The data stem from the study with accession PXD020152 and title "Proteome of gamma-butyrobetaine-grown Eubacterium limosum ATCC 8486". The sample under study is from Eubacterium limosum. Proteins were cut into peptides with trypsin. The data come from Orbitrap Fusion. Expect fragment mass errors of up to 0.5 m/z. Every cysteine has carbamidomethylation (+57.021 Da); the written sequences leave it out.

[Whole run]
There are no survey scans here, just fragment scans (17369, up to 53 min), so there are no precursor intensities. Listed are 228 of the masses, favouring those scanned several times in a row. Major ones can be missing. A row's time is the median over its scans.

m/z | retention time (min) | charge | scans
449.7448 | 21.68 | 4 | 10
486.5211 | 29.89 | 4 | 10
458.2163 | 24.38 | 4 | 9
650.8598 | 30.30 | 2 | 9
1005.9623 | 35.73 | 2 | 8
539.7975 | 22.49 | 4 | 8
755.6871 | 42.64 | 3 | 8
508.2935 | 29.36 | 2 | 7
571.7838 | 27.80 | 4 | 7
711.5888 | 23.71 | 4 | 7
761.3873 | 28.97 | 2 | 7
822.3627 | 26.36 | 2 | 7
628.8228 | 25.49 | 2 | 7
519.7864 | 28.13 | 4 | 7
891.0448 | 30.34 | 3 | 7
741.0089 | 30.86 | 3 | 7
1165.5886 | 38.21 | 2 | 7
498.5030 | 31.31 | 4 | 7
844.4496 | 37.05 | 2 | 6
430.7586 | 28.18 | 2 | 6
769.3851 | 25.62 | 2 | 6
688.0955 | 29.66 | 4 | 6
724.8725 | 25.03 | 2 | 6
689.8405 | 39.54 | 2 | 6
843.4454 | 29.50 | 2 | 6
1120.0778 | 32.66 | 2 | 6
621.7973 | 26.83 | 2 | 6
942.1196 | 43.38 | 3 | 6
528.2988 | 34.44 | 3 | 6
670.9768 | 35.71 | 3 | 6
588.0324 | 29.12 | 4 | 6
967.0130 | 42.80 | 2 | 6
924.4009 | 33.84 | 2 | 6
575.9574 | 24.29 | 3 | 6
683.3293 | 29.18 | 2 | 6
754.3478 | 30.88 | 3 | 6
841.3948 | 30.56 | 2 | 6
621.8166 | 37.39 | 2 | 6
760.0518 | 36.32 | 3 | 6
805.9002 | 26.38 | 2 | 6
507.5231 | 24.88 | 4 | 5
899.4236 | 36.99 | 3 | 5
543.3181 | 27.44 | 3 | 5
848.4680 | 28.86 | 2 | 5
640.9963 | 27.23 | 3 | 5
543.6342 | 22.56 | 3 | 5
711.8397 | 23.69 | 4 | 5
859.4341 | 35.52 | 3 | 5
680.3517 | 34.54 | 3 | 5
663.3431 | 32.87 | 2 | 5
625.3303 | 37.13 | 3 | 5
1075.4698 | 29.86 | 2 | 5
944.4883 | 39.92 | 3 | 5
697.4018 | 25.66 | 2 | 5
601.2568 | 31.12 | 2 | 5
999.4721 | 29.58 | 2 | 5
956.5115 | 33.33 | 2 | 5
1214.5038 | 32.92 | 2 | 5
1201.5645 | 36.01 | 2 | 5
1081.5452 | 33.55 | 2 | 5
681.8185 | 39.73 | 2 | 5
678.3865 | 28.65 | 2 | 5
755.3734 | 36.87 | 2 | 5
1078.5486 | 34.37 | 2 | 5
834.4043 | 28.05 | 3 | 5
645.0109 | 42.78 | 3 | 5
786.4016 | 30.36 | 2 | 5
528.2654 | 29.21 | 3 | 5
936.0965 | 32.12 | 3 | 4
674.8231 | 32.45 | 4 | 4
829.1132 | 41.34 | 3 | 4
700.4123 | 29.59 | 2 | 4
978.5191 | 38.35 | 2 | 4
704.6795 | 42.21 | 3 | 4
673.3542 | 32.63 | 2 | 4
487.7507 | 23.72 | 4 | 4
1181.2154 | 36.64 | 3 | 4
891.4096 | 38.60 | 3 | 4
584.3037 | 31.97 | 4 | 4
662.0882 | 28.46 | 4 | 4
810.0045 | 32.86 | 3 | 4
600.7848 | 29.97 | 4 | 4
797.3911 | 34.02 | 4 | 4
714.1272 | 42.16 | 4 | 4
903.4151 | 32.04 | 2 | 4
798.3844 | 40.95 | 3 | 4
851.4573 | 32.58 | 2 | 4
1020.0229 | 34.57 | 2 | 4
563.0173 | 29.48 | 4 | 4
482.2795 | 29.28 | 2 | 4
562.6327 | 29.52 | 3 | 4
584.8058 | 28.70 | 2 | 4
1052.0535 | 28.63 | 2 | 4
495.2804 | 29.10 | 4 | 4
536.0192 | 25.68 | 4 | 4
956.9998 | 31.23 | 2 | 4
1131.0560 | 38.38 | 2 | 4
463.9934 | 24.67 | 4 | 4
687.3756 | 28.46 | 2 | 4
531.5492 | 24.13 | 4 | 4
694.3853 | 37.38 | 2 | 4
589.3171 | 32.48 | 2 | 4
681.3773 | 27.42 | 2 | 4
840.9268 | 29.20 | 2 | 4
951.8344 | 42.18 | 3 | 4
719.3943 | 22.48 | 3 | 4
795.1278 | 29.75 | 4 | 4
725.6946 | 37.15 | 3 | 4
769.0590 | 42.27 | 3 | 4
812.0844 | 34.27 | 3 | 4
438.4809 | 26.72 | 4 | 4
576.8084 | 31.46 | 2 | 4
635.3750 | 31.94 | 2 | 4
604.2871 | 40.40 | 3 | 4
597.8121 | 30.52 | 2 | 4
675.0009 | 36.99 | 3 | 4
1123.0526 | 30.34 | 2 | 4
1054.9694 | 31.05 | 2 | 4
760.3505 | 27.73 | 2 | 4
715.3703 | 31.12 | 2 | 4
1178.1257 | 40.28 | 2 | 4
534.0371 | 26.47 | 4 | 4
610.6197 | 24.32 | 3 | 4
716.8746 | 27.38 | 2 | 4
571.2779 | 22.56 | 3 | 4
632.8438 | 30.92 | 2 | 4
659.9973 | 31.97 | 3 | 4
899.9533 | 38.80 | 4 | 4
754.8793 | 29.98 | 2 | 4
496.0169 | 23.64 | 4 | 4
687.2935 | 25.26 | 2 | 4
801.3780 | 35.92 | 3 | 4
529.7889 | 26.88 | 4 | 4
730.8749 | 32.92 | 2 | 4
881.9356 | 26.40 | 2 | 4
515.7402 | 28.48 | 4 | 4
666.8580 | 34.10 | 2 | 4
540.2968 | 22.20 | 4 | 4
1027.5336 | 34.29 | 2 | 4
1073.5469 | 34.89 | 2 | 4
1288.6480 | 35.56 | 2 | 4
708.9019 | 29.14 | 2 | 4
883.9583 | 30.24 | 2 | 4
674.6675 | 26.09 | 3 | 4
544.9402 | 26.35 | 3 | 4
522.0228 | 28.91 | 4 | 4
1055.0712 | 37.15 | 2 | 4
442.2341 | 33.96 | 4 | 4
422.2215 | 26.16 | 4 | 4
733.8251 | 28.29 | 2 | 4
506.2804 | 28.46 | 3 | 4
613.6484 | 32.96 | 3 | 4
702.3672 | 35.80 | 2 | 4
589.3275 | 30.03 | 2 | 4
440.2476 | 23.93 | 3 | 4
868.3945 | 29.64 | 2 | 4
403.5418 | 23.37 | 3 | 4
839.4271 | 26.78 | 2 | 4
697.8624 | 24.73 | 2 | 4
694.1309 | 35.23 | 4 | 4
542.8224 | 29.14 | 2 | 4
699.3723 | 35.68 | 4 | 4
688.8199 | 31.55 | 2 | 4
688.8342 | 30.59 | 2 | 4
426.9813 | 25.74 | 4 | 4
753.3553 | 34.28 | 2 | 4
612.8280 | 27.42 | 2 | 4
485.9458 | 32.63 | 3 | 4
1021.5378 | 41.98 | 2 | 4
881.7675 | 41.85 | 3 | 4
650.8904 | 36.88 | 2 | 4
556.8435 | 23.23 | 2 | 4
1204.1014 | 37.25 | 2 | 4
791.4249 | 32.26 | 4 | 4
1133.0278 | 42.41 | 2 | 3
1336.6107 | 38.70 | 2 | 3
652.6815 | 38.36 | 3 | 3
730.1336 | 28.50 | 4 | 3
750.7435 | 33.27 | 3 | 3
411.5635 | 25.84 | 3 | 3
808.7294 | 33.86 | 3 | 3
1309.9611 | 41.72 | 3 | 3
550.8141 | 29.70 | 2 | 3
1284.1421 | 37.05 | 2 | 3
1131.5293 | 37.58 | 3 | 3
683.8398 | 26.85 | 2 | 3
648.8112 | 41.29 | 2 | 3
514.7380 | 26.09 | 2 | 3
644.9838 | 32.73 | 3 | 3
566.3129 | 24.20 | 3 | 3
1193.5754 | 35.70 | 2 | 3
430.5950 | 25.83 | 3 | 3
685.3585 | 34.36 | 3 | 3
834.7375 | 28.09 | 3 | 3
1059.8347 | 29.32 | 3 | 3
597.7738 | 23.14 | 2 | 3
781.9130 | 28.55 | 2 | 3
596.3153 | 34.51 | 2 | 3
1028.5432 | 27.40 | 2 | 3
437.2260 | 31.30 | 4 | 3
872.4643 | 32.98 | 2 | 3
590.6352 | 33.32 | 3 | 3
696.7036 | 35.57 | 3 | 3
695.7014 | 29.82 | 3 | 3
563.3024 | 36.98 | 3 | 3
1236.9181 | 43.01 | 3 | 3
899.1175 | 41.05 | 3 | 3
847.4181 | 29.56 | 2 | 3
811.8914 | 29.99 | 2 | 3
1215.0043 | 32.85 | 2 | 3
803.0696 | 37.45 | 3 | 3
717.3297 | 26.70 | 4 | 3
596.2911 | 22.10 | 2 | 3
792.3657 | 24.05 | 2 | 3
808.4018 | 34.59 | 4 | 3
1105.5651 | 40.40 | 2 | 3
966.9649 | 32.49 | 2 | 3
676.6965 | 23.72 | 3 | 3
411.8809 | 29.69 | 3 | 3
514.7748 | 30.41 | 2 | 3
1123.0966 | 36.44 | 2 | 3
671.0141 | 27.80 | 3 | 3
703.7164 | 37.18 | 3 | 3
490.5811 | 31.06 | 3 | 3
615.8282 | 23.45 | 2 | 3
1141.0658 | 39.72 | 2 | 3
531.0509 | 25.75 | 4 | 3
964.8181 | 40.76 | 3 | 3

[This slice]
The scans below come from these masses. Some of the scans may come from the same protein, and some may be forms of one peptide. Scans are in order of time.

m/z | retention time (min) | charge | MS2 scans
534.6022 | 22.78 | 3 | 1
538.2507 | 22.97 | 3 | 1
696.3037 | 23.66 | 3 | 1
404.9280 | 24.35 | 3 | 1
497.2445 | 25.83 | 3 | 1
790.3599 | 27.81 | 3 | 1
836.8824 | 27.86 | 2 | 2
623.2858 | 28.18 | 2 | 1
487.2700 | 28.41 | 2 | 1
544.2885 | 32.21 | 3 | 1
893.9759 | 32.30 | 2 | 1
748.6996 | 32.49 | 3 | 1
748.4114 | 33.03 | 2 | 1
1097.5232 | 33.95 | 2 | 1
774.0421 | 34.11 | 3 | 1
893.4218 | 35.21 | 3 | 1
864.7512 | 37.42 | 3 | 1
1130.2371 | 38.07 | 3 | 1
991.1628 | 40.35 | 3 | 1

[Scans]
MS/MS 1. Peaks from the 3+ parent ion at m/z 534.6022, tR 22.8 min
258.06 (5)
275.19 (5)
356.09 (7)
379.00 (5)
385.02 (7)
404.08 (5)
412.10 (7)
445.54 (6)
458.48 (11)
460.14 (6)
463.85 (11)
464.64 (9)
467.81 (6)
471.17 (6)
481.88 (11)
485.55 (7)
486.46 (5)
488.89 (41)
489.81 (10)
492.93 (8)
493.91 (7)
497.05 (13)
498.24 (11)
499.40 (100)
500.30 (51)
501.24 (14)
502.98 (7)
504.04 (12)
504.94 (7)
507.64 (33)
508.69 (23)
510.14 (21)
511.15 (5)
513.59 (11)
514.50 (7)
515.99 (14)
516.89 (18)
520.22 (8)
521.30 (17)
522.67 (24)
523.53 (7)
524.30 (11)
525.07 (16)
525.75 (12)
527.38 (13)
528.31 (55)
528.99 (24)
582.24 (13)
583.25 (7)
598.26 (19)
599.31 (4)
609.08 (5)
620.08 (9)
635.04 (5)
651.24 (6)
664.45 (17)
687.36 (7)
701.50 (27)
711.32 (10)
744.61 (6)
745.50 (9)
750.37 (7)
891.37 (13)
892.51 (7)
Interpretation: LSGKGDEFGLADHQK (confidence 99%)
Peak assignments:
275.19: y2
412.10: y3
527.38: y4
598.26: y5
711.32: y6
458.48: y8++
522.67: y9++
701.50: y13++
497.05: y14+++
687.36: b7
891.37: b9
502.98: b10++
664.45: b13++
510.14: y4-NH3
511.15: y4-NH3 M+1
599.31: y5 M+1
892.51: b9 M+1

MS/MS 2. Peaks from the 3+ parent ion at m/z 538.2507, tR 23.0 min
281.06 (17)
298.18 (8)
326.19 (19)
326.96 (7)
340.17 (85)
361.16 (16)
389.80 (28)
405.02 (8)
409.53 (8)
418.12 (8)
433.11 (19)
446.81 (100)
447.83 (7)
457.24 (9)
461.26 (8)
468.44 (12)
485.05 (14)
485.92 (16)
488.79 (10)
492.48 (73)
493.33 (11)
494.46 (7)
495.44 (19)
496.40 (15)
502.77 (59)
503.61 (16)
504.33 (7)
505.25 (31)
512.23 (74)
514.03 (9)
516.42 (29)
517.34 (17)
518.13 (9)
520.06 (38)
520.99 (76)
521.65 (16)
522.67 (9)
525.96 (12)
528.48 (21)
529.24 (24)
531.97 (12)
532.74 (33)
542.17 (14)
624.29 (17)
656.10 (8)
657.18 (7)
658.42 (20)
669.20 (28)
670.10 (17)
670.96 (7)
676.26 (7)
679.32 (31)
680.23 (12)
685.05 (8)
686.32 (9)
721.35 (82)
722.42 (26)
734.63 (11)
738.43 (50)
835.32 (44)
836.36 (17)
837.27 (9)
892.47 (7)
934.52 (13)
Interpretation: HCMIHVNPYGQEK (confidence 99%)
Peak assignments:
461.26: y4
624.29: y5
721.35: y6
361.16: y6++
835.32: y7
418.12: y7++
934.52: y8
658.42: y11++
738.43: y12++
298.18: b2
542.17: b4
679.32: b5
340.17: b5++
389.80: b6++
892.47: b7
495.44: b8++
669.20: b11++
446.81: b7++ or b11+++
680.23: b5 M+1
722.42: y6 M+1
836.36: y7 M+1

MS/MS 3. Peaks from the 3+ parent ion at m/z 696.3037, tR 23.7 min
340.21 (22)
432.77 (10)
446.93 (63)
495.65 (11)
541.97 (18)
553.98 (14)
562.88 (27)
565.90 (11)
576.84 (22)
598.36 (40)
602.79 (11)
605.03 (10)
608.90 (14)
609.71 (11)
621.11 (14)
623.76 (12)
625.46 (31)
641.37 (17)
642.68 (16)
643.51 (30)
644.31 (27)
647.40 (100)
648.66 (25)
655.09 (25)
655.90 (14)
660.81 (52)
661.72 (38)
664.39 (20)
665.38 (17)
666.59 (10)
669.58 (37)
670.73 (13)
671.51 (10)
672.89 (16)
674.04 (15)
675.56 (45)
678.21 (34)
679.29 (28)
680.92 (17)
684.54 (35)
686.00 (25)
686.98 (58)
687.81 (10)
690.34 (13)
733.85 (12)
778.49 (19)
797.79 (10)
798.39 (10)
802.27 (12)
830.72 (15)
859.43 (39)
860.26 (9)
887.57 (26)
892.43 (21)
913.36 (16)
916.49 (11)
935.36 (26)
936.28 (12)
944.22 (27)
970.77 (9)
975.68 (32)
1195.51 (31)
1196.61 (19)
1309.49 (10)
Compared with scan 2, the neutral mass is about 474.16 Da heavier. Shared peaks include that scan's b5++, b7, b8++ and b11++. Shifted by that mass, divided by the ion's charge: scan 2's y4 to 935.36 (y8 here), y6 to 1195.51 (y10 here), y6++ to 598.36 (y10++ here), y7 to 1309.49 (y11 here), y12++ to 975.68 (y16++ here).
Interpretation: HCMIHVNPYGQEKTEDE (confidence 99%)
Peak assignments:
621.11: y5
935.36: y8
1195.51: y10
598.36: y10++
1309.49: y11
975.68: y16++
340.21: b5++
778.49: b6
892.43: b7
495.65: b8++
576.84: b9++
669.58: b11++
733.85: b12++
797.79: b13++
913.36: b15++
970.77: b16++
647.40: b16+++
446.93: b7++ or b11+++
690.34: parent-H2O+++
936.28: y8 M+1
1196.61: y10 M+1

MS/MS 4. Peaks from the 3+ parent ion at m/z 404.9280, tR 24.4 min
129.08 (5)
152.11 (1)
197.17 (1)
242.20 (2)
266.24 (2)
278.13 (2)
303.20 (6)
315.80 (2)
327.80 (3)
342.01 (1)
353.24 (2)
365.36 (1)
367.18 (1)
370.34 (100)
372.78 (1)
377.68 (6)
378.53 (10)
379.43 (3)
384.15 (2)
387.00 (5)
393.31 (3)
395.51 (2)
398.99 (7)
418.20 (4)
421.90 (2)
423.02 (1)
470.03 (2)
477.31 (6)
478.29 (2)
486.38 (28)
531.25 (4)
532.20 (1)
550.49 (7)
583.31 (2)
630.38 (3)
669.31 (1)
Interpretation: LKELVVLDKR (confidence 99%)
Peak assignments:
303.20: y2
418.20: y3
531.25: y4
266.24: y4++
630.38: y5
315.80: y5++
421.90: y7++
486.38: y8++
550.49: y9++
242.20: b2
583.31: b5
477.31: y8-H2O++
532.20: y4 M+1

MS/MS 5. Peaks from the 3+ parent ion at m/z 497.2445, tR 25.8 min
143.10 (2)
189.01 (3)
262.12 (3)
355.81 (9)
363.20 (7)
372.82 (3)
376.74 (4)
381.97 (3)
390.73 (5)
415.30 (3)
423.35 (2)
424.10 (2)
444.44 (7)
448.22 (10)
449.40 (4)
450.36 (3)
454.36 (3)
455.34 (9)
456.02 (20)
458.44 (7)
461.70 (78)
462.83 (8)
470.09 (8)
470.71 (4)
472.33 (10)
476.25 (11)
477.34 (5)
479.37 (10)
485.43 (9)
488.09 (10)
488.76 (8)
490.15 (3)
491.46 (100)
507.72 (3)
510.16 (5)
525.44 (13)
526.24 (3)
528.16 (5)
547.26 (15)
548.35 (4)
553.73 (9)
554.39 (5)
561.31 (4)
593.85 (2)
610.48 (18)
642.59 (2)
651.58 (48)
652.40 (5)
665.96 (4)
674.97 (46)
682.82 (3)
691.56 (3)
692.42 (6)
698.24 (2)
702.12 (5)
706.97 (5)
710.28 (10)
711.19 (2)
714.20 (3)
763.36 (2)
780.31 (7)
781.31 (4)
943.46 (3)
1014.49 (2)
Interpretation: STDHPELYALSEK (confidence 99%)
Peak assignments:
363.20: y3
476.25: y4
547.26: y5
710.28: y6
355.81: y6++
525.44: y9++
593.85: y10++
651.58: y11++
189.01: b2
780.31: b7
943.46: b8
472.33: b8++
1014.49: b9
507.72: b9++
491.46: parent-H2O+++
548.35: y5 M+1
711.19: y6 M+1
781.31: b7 M+1

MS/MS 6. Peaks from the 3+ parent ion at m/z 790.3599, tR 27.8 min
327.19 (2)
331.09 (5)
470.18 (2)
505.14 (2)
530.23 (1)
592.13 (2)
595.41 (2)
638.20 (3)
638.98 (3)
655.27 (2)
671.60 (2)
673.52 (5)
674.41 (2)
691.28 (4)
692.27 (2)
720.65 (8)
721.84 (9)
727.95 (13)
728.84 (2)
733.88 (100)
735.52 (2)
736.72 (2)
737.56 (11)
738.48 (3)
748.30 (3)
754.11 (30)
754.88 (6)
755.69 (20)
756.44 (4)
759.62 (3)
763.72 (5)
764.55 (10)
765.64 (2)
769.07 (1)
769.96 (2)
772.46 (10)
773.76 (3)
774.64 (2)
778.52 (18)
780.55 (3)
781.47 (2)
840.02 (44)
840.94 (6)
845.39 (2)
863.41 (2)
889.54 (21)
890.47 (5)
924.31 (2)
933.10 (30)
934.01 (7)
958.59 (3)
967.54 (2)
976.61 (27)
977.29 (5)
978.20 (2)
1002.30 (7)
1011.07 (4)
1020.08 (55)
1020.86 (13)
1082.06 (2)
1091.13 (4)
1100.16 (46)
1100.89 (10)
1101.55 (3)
Interpretation: GICSSSVTACASGTNSIGEAFHR (confidence 90%)
Peak assignments:
754.11: y14++
840.02: y16++
889.54: y17++
933.10: y18++
976.61: y19++
1020.08: y20++
1100.16: y21++
733.88: y21+++
331.09: b3
505.14: b5
592.13: b6
691.28: b7
845.39: b9-H2O
692.27: b7 M+1

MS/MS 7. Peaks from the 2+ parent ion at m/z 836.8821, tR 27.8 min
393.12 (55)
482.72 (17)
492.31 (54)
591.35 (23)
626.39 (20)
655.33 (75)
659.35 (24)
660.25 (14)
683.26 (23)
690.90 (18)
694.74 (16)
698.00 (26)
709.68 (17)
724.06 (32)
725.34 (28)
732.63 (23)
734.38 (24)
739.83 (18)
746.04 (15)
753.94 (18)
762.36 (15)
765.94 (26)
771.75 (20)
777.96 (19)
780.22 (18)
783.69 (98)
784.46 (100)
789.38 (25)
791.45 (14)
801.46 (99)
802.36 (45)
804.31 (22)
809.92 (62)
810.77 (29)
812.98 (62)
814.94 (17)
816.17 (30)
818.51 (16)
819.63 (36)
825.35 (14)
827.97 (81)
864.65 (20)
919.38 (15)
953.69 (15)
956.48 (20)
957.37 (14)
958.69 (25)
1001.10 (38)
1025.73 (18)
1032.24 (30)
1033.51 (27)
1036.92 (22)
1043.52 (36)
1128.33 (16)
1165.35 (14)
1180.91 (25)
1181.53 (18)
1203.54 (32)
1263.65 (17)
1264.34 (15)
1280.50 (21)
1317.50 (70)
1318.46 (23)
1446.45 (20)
Interpretation: ILENCSSDVYVMDK (confidence 99%)
Peak assignments:
393.12: y3
492.31: y4
655.33: y5
956.48: y8
1043.52: y9
1203.54: y10
1317.50: y11
659.35: y11++
724.06: y12++
804.31: b7
919.38: b8
1181.53: b10
1280.50: b11
1263.65: b11-NH3
827.97: parent-H2O++
957.37: y8 M+1
1318.46: y11 M+1

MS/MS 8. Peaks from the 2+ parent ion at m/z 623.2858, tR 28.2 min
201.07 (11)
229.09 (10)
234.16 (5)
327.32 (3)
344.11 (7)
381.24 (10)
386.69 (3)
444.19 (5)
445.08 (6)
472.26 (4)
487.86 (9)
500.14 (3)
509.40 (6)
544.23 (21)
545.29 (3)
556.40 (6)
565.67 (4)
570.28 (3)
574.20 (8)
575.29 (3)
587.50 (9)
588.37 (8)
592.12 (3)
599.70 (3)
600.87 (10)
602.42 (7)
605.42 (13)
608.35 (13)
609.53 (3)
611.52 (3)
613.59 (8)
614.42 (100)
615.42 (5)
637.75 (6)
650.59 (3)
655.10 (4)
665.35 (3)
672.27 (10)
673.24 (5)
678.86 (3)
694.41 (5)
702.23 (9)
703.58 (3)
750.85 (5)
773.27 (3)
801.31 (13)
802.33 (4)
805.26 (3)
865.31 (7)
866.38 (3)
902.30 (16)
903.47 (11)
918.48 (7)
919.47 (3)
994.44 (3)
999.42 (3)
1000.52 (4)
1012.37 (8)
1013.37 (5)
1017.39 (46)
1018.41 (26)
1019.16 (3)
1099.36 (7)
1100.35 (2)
Interpretation: DLDTEQYFSK (confidence 99%)
Peak assignments:
234.16: y2
381.24: y3
544.23: y4
672.27: y5
801.31: y6
902.30: y7
1017.39: y8
229.09: b2
344.11: b3
445.08: b4
574.20: b5
702.23: b6
865.31: b7
1012.37: b8
1099.36: b9
999.42: y8-H2O
994.44: b8-H2O
201.07: a2
614.42: parent-H2O++
545.29: y4 M+1
575.29: b5 M+1
673.24: y5 M+1
802.33: y6 M+1
866.38: b7 M+1
903.47: y7 M+1
1013.37: b8 M+1
1018.41: y8 M+1
1100.35: b9 M+1

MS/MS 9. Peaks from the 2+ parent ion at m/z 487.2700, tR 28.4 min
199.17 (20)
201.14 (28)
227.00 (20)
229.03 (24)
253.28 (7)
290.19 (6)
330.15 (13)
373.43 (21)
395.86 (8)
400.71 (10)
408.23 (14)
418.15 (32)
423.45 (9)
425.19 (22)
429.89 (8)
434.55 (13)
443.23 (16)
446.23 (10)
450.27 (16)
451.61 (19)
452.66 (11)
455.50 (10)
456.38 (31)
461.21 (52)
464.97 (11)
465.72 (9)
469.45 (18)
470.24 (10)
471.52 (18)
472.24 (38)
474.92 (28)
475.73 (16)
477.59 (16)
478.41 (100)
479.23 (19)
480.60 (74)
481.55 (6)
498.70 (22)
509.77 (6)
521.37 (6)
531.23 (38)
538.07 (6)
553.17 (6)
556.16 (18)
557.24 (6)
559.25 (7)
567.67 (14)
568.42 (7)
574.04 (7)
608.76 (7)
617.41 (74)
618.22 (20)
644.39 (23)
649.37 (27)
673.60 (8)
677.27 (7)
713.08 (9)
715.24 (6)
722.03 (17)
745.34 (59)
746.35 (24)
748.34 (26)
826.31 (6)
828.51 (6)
Interpretation: DITLLQDR (confidence 99%)
Peak assignments:
290.19: y2
418.15: y3
531.23: y4
644.39: y5
745.34: y6
429.89: y7++
229.03: b2
330.15: b3
443.23: b4
425.19: b4-H2O
201.14: a2
478.41: parent-H2O++
746.35: y6 M+1

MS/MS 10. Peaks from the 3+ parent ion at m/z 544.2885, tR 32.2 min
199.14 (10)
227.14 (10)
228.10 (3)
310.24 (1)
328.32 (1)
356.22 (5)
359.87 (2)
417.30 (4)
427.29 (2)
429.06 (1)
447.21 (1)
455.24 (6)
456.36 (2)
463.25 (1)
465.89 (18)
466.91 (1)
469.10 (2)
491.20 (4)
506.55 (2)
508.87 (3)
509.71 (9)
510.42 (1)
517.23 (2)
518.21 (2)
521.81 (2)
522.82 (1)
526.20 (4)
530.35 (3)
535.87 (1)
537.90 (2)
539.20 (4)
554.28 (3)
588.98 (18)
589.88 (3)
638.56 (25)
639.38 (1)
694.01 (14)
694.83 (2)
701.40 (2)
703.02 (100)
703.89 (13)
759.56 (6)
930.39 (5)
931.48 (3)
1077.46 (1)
Interpretation: LLEVVFPN[+0.9840]GEHTFK (confidence 90%)
Peak assignments:
417.30: y7++
930.39: y8
465.89: y8++
1077.46: y9
539.20: y9++
588.98: y10++
638.56: y11++
703.02: y12++
759.56: y13++
506.55: y13+++
227.14: b2
356.22: b3
455.24: b4
554.28: b5
701.40: b6
530.35: y9-H2O++
694.01: y12-H2O++
199.14: a2
456.36: b4 M+1
931.48: y8 M+1

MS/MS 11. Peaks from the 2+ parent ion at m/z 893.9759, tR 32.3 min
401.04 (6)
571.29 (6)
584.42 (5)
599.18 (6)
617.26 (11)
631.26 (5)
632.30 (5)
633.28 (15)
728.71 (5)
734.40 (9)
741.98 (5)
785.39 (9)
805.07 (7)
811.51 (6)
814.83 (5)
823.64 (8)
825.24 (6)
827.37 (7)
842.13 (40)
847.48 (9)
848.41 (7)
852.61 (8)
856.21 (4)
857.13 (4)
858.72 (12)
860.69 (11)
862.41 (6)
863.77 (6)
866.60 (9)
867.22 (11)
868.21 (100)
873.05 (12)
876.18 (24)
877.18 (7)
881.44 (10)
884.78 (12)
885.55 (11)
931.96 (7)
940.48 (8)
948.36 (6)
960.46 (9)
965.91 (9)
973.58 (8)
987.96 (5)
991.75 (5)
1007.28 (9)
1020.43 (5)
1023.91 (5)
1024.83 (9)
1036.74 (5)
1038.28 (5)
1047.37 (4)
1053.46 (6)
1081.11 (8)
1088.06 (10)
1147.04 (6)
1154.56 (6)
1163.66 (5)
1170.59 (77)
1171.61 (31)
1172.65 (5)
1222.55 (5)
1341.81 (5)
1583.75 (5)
Interpretation: VSESDVPILLTGESGVGK (confidence 90%)
Peak assignments:
633.28: y7
734.40: y8
847.48: y9
960.46: y10
1170.59: y12
617.26: b6
827.37: b8
940.48: b9
1053.46: b10
1154.56: b11
599.18: b6-H2O
884.78: parent-H2O++
1171.61: y12 M+1

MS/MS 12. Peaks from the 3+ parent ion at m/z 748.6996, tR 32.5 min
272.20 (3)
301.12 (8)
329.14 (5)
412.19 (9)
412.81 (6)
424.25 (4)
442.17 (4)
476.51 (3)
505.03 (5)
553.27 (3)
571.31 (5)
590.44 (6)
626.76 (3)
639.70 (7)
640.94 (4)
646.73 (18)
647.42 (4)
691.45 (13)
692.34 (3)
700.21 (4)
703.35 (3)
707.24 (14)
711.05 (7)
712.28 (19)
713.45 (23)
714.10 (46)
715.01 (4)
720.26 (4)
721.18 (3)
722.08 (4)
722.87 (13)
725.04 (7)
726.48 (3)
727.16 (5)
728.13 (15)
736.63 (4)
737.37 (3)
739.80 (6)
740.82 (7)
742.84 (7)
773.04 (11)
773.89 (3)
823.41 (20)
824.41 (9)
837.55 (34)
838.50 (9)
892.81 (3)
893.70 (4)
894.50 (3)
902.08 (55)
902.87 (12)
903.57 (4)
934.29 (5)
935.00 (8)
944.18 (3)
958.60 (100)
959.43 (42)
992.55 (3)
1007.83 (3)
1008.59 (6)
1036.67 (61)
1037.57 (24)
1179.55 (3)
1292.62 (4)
Interpretation: ATGVLEEYEEDGKPYFQLR (confidence 99%)
Peak assignments:
726.48: y5
823.41: y6
412.19: y6++
1008.59: y8
626.76: y10++
773.04: y12++
837.55: y13++
902.08: y14++
958.60: y15++
1036.67: y17++
329.14: b4
442.17: b5
571.31: b6
700.21: b7
992.55: b9
647.42: b12++
424.25: b5-H2O
301.12: a4
691.45: y11++ or y17+++
824.41: y6 M+1

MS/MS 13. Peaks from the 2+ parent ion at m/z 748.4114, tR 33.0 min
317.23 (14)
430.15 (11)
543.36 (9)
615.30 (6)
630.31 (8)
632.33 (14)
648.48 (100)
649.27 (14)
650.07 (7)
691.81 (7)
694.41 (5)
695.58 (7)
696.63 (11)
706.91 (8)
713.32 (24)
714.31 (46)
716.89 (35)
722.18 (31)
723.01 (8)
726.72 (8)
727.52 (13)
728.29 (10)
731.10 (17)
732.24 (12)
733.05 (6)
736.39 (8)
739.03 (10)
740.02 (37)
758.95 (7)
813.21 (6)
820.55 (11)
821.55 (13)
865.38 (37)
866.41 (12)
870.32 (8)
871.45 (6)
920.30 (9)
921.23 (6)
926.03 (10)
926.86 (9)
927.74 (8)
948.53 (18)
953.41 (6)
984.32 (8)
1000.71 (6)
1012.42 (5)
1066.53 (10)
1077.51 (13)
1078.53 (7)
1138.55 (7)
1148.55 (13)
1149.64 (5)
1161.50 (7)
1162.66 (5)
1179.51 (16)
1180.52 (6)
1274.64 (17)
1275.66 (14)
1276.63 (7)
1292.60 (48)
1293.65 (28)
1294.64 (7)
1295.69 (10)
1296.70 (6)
Interpretation: TVFAEQNYLLIGK (confidence 99%)
Peak assignments:
317.23: y3
430.15: y4
543.36: y5
820.55: y7
948.53: y8
1077.51: y9
1148.55: y10
1295.69: y11
648.48: y11++
953.41: b8
1066.53: b9
1179.51: b10
1292.60: b11
1161.50: b10-H2O
1274.64: b11-H2O
1078.53: y9 M+1
1149.64: y10 M+1
1162.66: b10-H2O M+1
1180.52: b10 M+1
1275.66: b11-H2O M+1
1293.65: b11 M+1
1296.70: y11 M+1

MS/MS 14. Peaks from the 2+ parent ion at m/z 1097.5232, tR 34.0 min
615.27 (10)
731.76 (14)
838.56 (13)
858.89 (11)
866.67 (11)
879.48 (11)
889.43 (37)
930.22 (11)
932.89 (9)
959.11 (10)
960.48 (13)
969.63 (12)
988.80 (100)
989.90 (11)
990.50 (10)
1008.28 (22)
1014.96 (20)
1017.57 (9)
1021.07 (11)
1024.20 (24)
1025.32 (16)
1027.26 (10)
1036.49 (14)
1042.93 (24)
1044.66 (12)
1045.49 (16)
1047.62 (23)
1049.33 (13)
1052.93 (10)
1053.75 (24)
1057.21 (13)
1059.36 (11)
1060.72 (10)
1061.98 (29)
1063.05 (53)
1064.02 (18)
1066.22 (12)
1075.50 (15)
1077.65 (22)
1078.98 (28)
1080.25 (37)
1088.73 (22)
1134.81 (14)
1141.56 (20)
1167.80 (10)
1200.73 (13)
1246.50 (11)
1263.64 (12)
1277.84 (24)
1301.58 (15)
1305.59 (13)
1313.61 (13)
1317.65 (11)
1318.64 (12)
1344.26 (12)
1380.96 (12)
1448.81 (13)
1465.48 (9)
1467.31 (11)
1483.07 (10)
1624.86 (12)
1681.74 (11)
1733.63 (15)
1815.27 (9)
Interpretation: ENEFILMNDAGASIEVNEAK (confidence 90%)
Peak assignments:
889.43: y8
960.48: y9
1017.57: y10
1317.65: y13
1448.81: y14
1305.59: b12
1733.63: b16
615.27: b5-H2O

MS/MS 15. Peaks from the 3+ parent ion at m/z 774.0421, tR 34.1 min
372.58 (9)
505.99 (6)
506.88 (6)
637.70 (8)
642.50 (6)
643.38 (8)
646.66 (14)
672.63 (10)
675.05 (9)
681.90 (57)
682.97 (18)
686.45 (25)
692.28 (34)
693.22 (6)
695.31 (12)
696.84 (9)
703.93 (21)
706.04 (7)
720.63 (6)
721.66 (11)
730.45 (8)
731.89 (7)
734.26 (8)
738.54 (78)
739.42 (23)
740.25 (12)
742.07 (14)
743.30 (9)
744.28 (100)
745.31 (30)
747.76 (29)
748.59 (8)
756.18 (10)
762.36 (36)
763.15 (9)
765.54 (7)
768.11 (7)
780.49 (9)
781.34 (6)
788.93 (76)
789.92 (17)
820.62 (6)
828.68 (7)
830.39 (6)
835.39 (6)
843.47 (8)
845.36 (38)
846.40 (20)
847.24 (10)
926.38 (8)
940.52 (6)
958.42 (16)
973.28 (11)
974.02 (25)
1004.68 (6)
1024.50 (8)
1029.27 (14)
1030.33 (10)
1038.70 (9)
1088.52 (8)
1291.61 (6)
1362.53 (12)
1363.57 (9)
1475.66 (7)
Interpretation: LDQN[+0.9840]GNVTWYVALTPEQADGK (confidence 65%) / LDQNGN[+0.9840]VTWYVALTPEQADGK (confidence 15%)
The fragments leave the site open.
Peak assignments, taking the likeliest candidate:
744.28: y7
372.58: y7++
845.36: y8
958.42: y9
1029.27: b9
1362.53: b12
681.90: b12++
1475.66: b13
738.54: b13++
788.93: b14++
730.45: y13-H2O++
830.39: y15-H2O++
672.63: b12-H2O++
646.66: b11++ or y12++
768.11: parent-H2O+++
745.31: y7 M+1
846.40: y8 M+1
1030.33: b9 M+1
1363.57: b12 M+1

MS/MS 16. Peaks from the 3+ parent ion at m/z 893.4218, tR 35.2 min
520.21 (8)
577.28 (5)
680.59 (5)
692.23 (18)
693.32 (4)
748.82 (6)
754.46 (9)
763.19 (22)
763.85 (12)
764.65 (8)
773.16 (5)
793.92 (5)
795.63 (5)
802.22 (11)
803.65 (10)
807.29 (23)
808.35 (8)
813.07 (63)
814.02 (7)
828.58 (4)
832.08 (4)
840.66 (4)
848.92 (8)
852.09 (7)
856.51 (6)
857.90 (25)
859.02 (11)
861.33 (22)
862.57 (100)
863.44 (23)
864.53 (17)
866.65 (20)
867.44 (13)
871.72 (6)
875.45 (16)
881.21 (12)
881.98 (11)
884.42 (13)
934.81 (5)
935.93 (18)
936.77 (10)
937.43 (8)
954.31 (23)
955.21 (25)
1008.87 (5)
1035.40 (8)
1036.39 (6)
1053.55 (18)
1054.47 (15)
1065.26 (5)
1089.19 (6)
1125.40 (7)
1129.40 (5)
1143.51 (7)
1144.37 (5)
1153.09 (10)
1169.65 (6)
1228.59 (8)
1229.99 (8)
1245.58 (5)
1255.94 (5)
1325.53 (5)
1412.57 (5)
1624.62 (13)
Interpretation: TSGQSSLSLTDDGYLVVFDN[+0.9840]GQSTGK via the M+1 peak (confidence 90%)
Peak assignments:
520.21: y5
577.28: y6
692.23: y7
807.29: y8
954.31: y9
1008.87: y19++
861.33: b9
1412.57: b14
763.19: b15++
1624.62: b16
813.07: b16++
862.57: b17++
935.93: b18++
1035.40: y10-H2O
754.46: b15-H2O++
1228.59: b24-H2O++
693.32: y7 M+1
808.35: y8 M+1

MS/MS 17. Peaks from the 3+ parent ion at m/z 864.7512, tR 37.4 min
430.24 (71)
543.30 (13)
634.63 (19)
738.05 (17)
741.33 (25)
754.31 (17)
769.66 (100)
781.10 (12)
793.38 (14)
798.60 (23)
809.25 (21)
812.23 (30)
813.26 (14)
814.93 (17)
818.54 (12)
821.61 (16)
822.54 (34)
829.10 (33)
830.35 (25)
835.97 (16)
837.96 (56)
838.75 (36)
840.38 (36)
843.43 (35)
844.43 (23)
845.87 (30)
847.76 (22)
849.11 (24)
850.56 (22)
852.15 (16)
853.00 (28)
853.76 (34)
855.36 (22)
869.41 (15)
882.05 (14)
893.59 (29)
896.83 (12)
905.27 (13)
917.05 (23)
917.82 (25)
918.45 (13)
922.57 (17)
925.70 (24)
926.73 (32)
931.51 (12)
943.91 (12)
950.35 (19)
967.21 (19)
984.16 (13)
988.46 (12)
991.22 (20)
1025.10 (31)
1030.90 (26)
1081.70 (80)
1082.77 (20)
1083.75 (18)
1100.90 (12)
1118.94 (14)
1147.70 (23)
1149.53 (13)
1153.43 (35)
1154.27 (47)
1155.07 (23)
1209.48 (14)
Interpretation: YSYQIVDPDVSTMGLTDYLPGTR via the M+1 peak (confidence 70%)
Peak assignments:
430.24: y4
543.30: y5
821.61: y7
922.57: y8
754.31: b6
869.41: b7
634.63: b11++
1025.10: b18++
1081.70: b19++

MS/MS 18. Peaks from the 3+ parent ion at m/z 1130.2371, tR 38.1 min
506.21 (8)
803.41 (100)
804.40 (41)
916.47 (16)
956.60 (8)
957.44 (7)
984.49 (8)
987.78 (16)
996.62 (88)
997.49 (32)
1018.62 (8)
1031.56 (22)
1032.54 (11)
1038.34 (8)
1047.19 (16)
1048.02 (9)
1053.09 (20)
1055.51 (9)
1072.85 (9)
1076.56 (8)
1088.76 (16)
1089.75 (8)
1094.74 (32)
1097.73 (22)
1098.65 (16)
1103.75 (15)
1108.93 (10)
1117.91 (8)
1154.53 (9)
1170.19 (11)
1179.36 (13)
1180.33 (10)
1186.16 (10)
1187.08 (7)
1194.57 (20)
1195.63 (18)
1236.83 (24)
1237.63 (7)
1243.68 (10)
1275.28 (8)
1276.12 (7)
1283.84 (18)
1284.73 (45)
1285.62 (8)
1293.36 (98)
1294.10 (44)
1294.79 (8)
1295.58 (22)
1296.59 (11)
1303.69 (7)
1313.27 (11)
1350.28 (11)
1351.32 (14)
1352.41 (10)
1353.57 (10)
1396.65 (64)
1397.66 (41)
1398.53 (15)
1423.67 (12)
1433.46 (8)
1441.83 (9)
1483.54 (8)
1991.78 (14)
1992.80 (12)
Interpretation: IVHISVN[+0.9840]GYAVEIPLNEDGATYDIPSLTTER via the M+1 peak (confidence 90%)
Peak assignments:
506.21: y4
803.41: y7
916.47: y8
1031.56: y9
1194.57: y10
1295.58: y11
1423.67: y13
1991.78: y18
996.62: y18++
1053.09: y19++
1117.91: y20++
984.49: b9
1055.51: b10
1154.53: b11
1396.65: b13
1047.19: b20++
1097.73: b21++
1179.36: b22++
1236.83: b23++
1293.36: b24++
1441.83: b27++
1275.28: y23-H2O++
1303.69: y24-H2O++
1088.76: b21-H2O++
1170.19: b22-H2O++
804.40: y7 M+1
1032.54: y9 M+1
1195.63: y10 M+1
1296.59: y11 M+1
1397.66: b13 M+1
1992.80: y18 M+1

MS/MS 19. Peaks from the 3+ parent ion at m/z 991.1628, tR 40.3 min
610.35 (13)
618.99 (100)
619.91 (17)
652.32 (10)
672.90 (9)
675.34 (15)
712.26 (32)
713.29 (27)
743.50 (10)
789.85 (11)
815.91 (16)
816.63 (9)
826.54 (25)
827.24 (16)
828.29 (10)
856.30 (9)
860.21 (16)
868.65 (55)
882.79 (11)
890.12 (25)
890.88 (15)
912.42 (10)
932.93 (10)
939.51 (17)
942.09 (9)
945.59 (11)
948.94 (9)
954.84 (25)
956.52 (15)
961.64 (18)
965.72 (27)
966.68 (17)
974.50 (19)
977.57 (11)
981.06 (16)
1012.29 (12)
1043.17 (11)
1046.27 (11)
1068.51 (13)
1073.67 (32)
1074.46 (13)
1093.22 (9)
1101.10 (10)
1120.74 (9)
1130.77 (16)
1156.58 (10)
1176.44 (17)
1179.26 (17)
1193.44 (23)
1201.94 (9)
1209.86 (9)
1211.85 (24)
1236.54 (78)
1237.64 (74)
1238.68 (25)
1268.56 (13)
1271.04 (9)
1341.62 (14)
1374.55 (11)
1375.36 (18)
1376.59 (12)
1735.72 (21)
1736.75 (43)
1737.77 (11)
Interpretation: NWITESYVAETVDNIPAELNPNPLGSK (confidence 90%)
Peak assignments:
712.26: y7
939.51: y9
1068.51: y10
1236.54: y12
618.99: y12++
675.34: y13++
789.85: y15++
890.12: y17++
1193.44: b10
1735.72: b15
868.65: b15++
1073.67: b19++
1130.77: b20++
1179.26: b21++
1341.62: b24++
981.06: y19-H2O++
1176.44: b10-NH3
1237.64: y12 M+1

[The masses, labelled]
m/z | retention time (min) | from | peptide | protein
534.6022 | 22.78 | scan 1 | LSGKGDEFGLADHQK | Aryl-sulfate sulfotransferase (A0AAC9QRS9)
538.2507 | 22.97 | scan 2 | HCMIHVNPYGQEK | Cation-efflux pump (A0AAC9QYJ8)
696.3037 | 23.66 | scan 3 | HCMIHVNPYGQEKTEDE | Cation-efflux pump (A0AAC9QYJ8)
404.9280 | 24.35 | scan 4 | LKELVVLDKR | DUF1980 domain-containing protein (A0AAC9W1T7)
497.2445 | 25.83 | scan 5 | STDHPELYALSEK | Aryl-sulfate sulfotransferase (A0AAC9QRS9)
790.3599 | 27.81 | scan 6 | GICSSSVTACASGTNSIGEAFHR | fabF
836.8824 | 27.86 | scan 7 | ILENCSSDVYVMDK | Sigma 54-interacting transcriptional regulator (A0ABT5UTK5)
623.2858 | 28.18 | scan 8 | DLDTEQYFSK | fabF
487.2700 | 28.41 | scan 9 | DITLLQDR | Aryl-sulfate sulfotransferase (A0AAC9QRS9)
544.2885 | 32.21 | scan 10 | LLEVVFPN[+0.9840]GEHTFK | Aryl-sulfate sulfotransferase (A0AAC9QRS9)
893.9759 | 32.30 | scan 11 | VSESDVPILLTGESGVGK | Sigma 54-interacting transcriptional regulator (A0ABT5UTK5)
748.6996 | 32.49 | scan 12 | ATGVLEEYEEDGKPYFQLR | DUF1980 domain-containing protein (A0AAC9W1T7)
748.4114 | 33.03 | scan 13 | TVFAEQNYLLIGK | Sigma 54-interacting transcriptional regulator (A0ABT5UTK5)
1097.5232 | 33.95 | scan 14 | ENEFILMNDAGASIEVNEAK | Aryl-sulfate sulfotransferase (A0AAC9QRS9)
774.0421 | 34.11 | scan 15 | LDQN[+0.9840]GNVTWYVALTPEQADGK (uncertain) | Aryl-sulfate sulfotransferase (A0AAC9QRS9), if the peptide is right
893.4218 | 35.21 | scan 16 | TSGQSSLSLTDDGYLVVFDN[+0.9840]GQSTGK via the M+1 peak | Aryl-sulfate sulfotransferase (A0AAC9QRS9)
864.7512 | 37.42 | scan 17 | YSYQIVDPDVSTMGLTDYLPGTR via the M+1 peak (uncertain) | Aryl-sulfate sulfotransferase (A0AAC9QRS9), if the peptide is right
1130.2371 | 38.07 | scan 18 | IVHISVN[+0.9840]GYAVEIPLNEDGATYDIPSLTTER via the M+1 peak | Aryl-sulfate sulfotransferase (A0AAC9QRS9)
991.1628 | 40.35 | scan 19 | NWITESYVAETVDNIPAELNPNPLGSK | Aryl-sulfate sulfotransferase (A0AAC9QRS9)

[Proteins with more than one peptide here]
- Scans 1, 5, 9, 10, 14, 16, 18 and 19: 8 peptides of Aryl-sulfate sulfotransferase (B2M23_02440, A0AAC9QRS9). These scans cover residues 32-90, 267-293, 313-325, 378-418 and 487-500 of its 509 residues. Scans 15 and 17 may belong here too.
- Scans 2 and 3: 2 peptides of Cation-efflux pump (B2M23_02060, A0AAC9QYJ8). These scans cover residues 298-314 of its 314 residues.
- Scans 4 and 12: 2 peptides of DUF1980 domain-containing protein (B2M23_01015, A0AAC9W1T7). These scans cover residues 132-160 of its 167 residues.
- Scans 6 and 8: 2 peptides of 3-oxoacyl-[acyl-carrier-protein] synthase 2 (fabF, A0ABT5UJR2). These scans cover residues 54-63 and 153-175 of its 411 residues.
- Scans 7, 11 and 13: 3 peptides of Sigma 54-interacting transcriptional regulator (PTZ04_18790, A0ABT5UTK5). These scans cover residues 29-42, 91-103 and 184-201 of its 477 residues.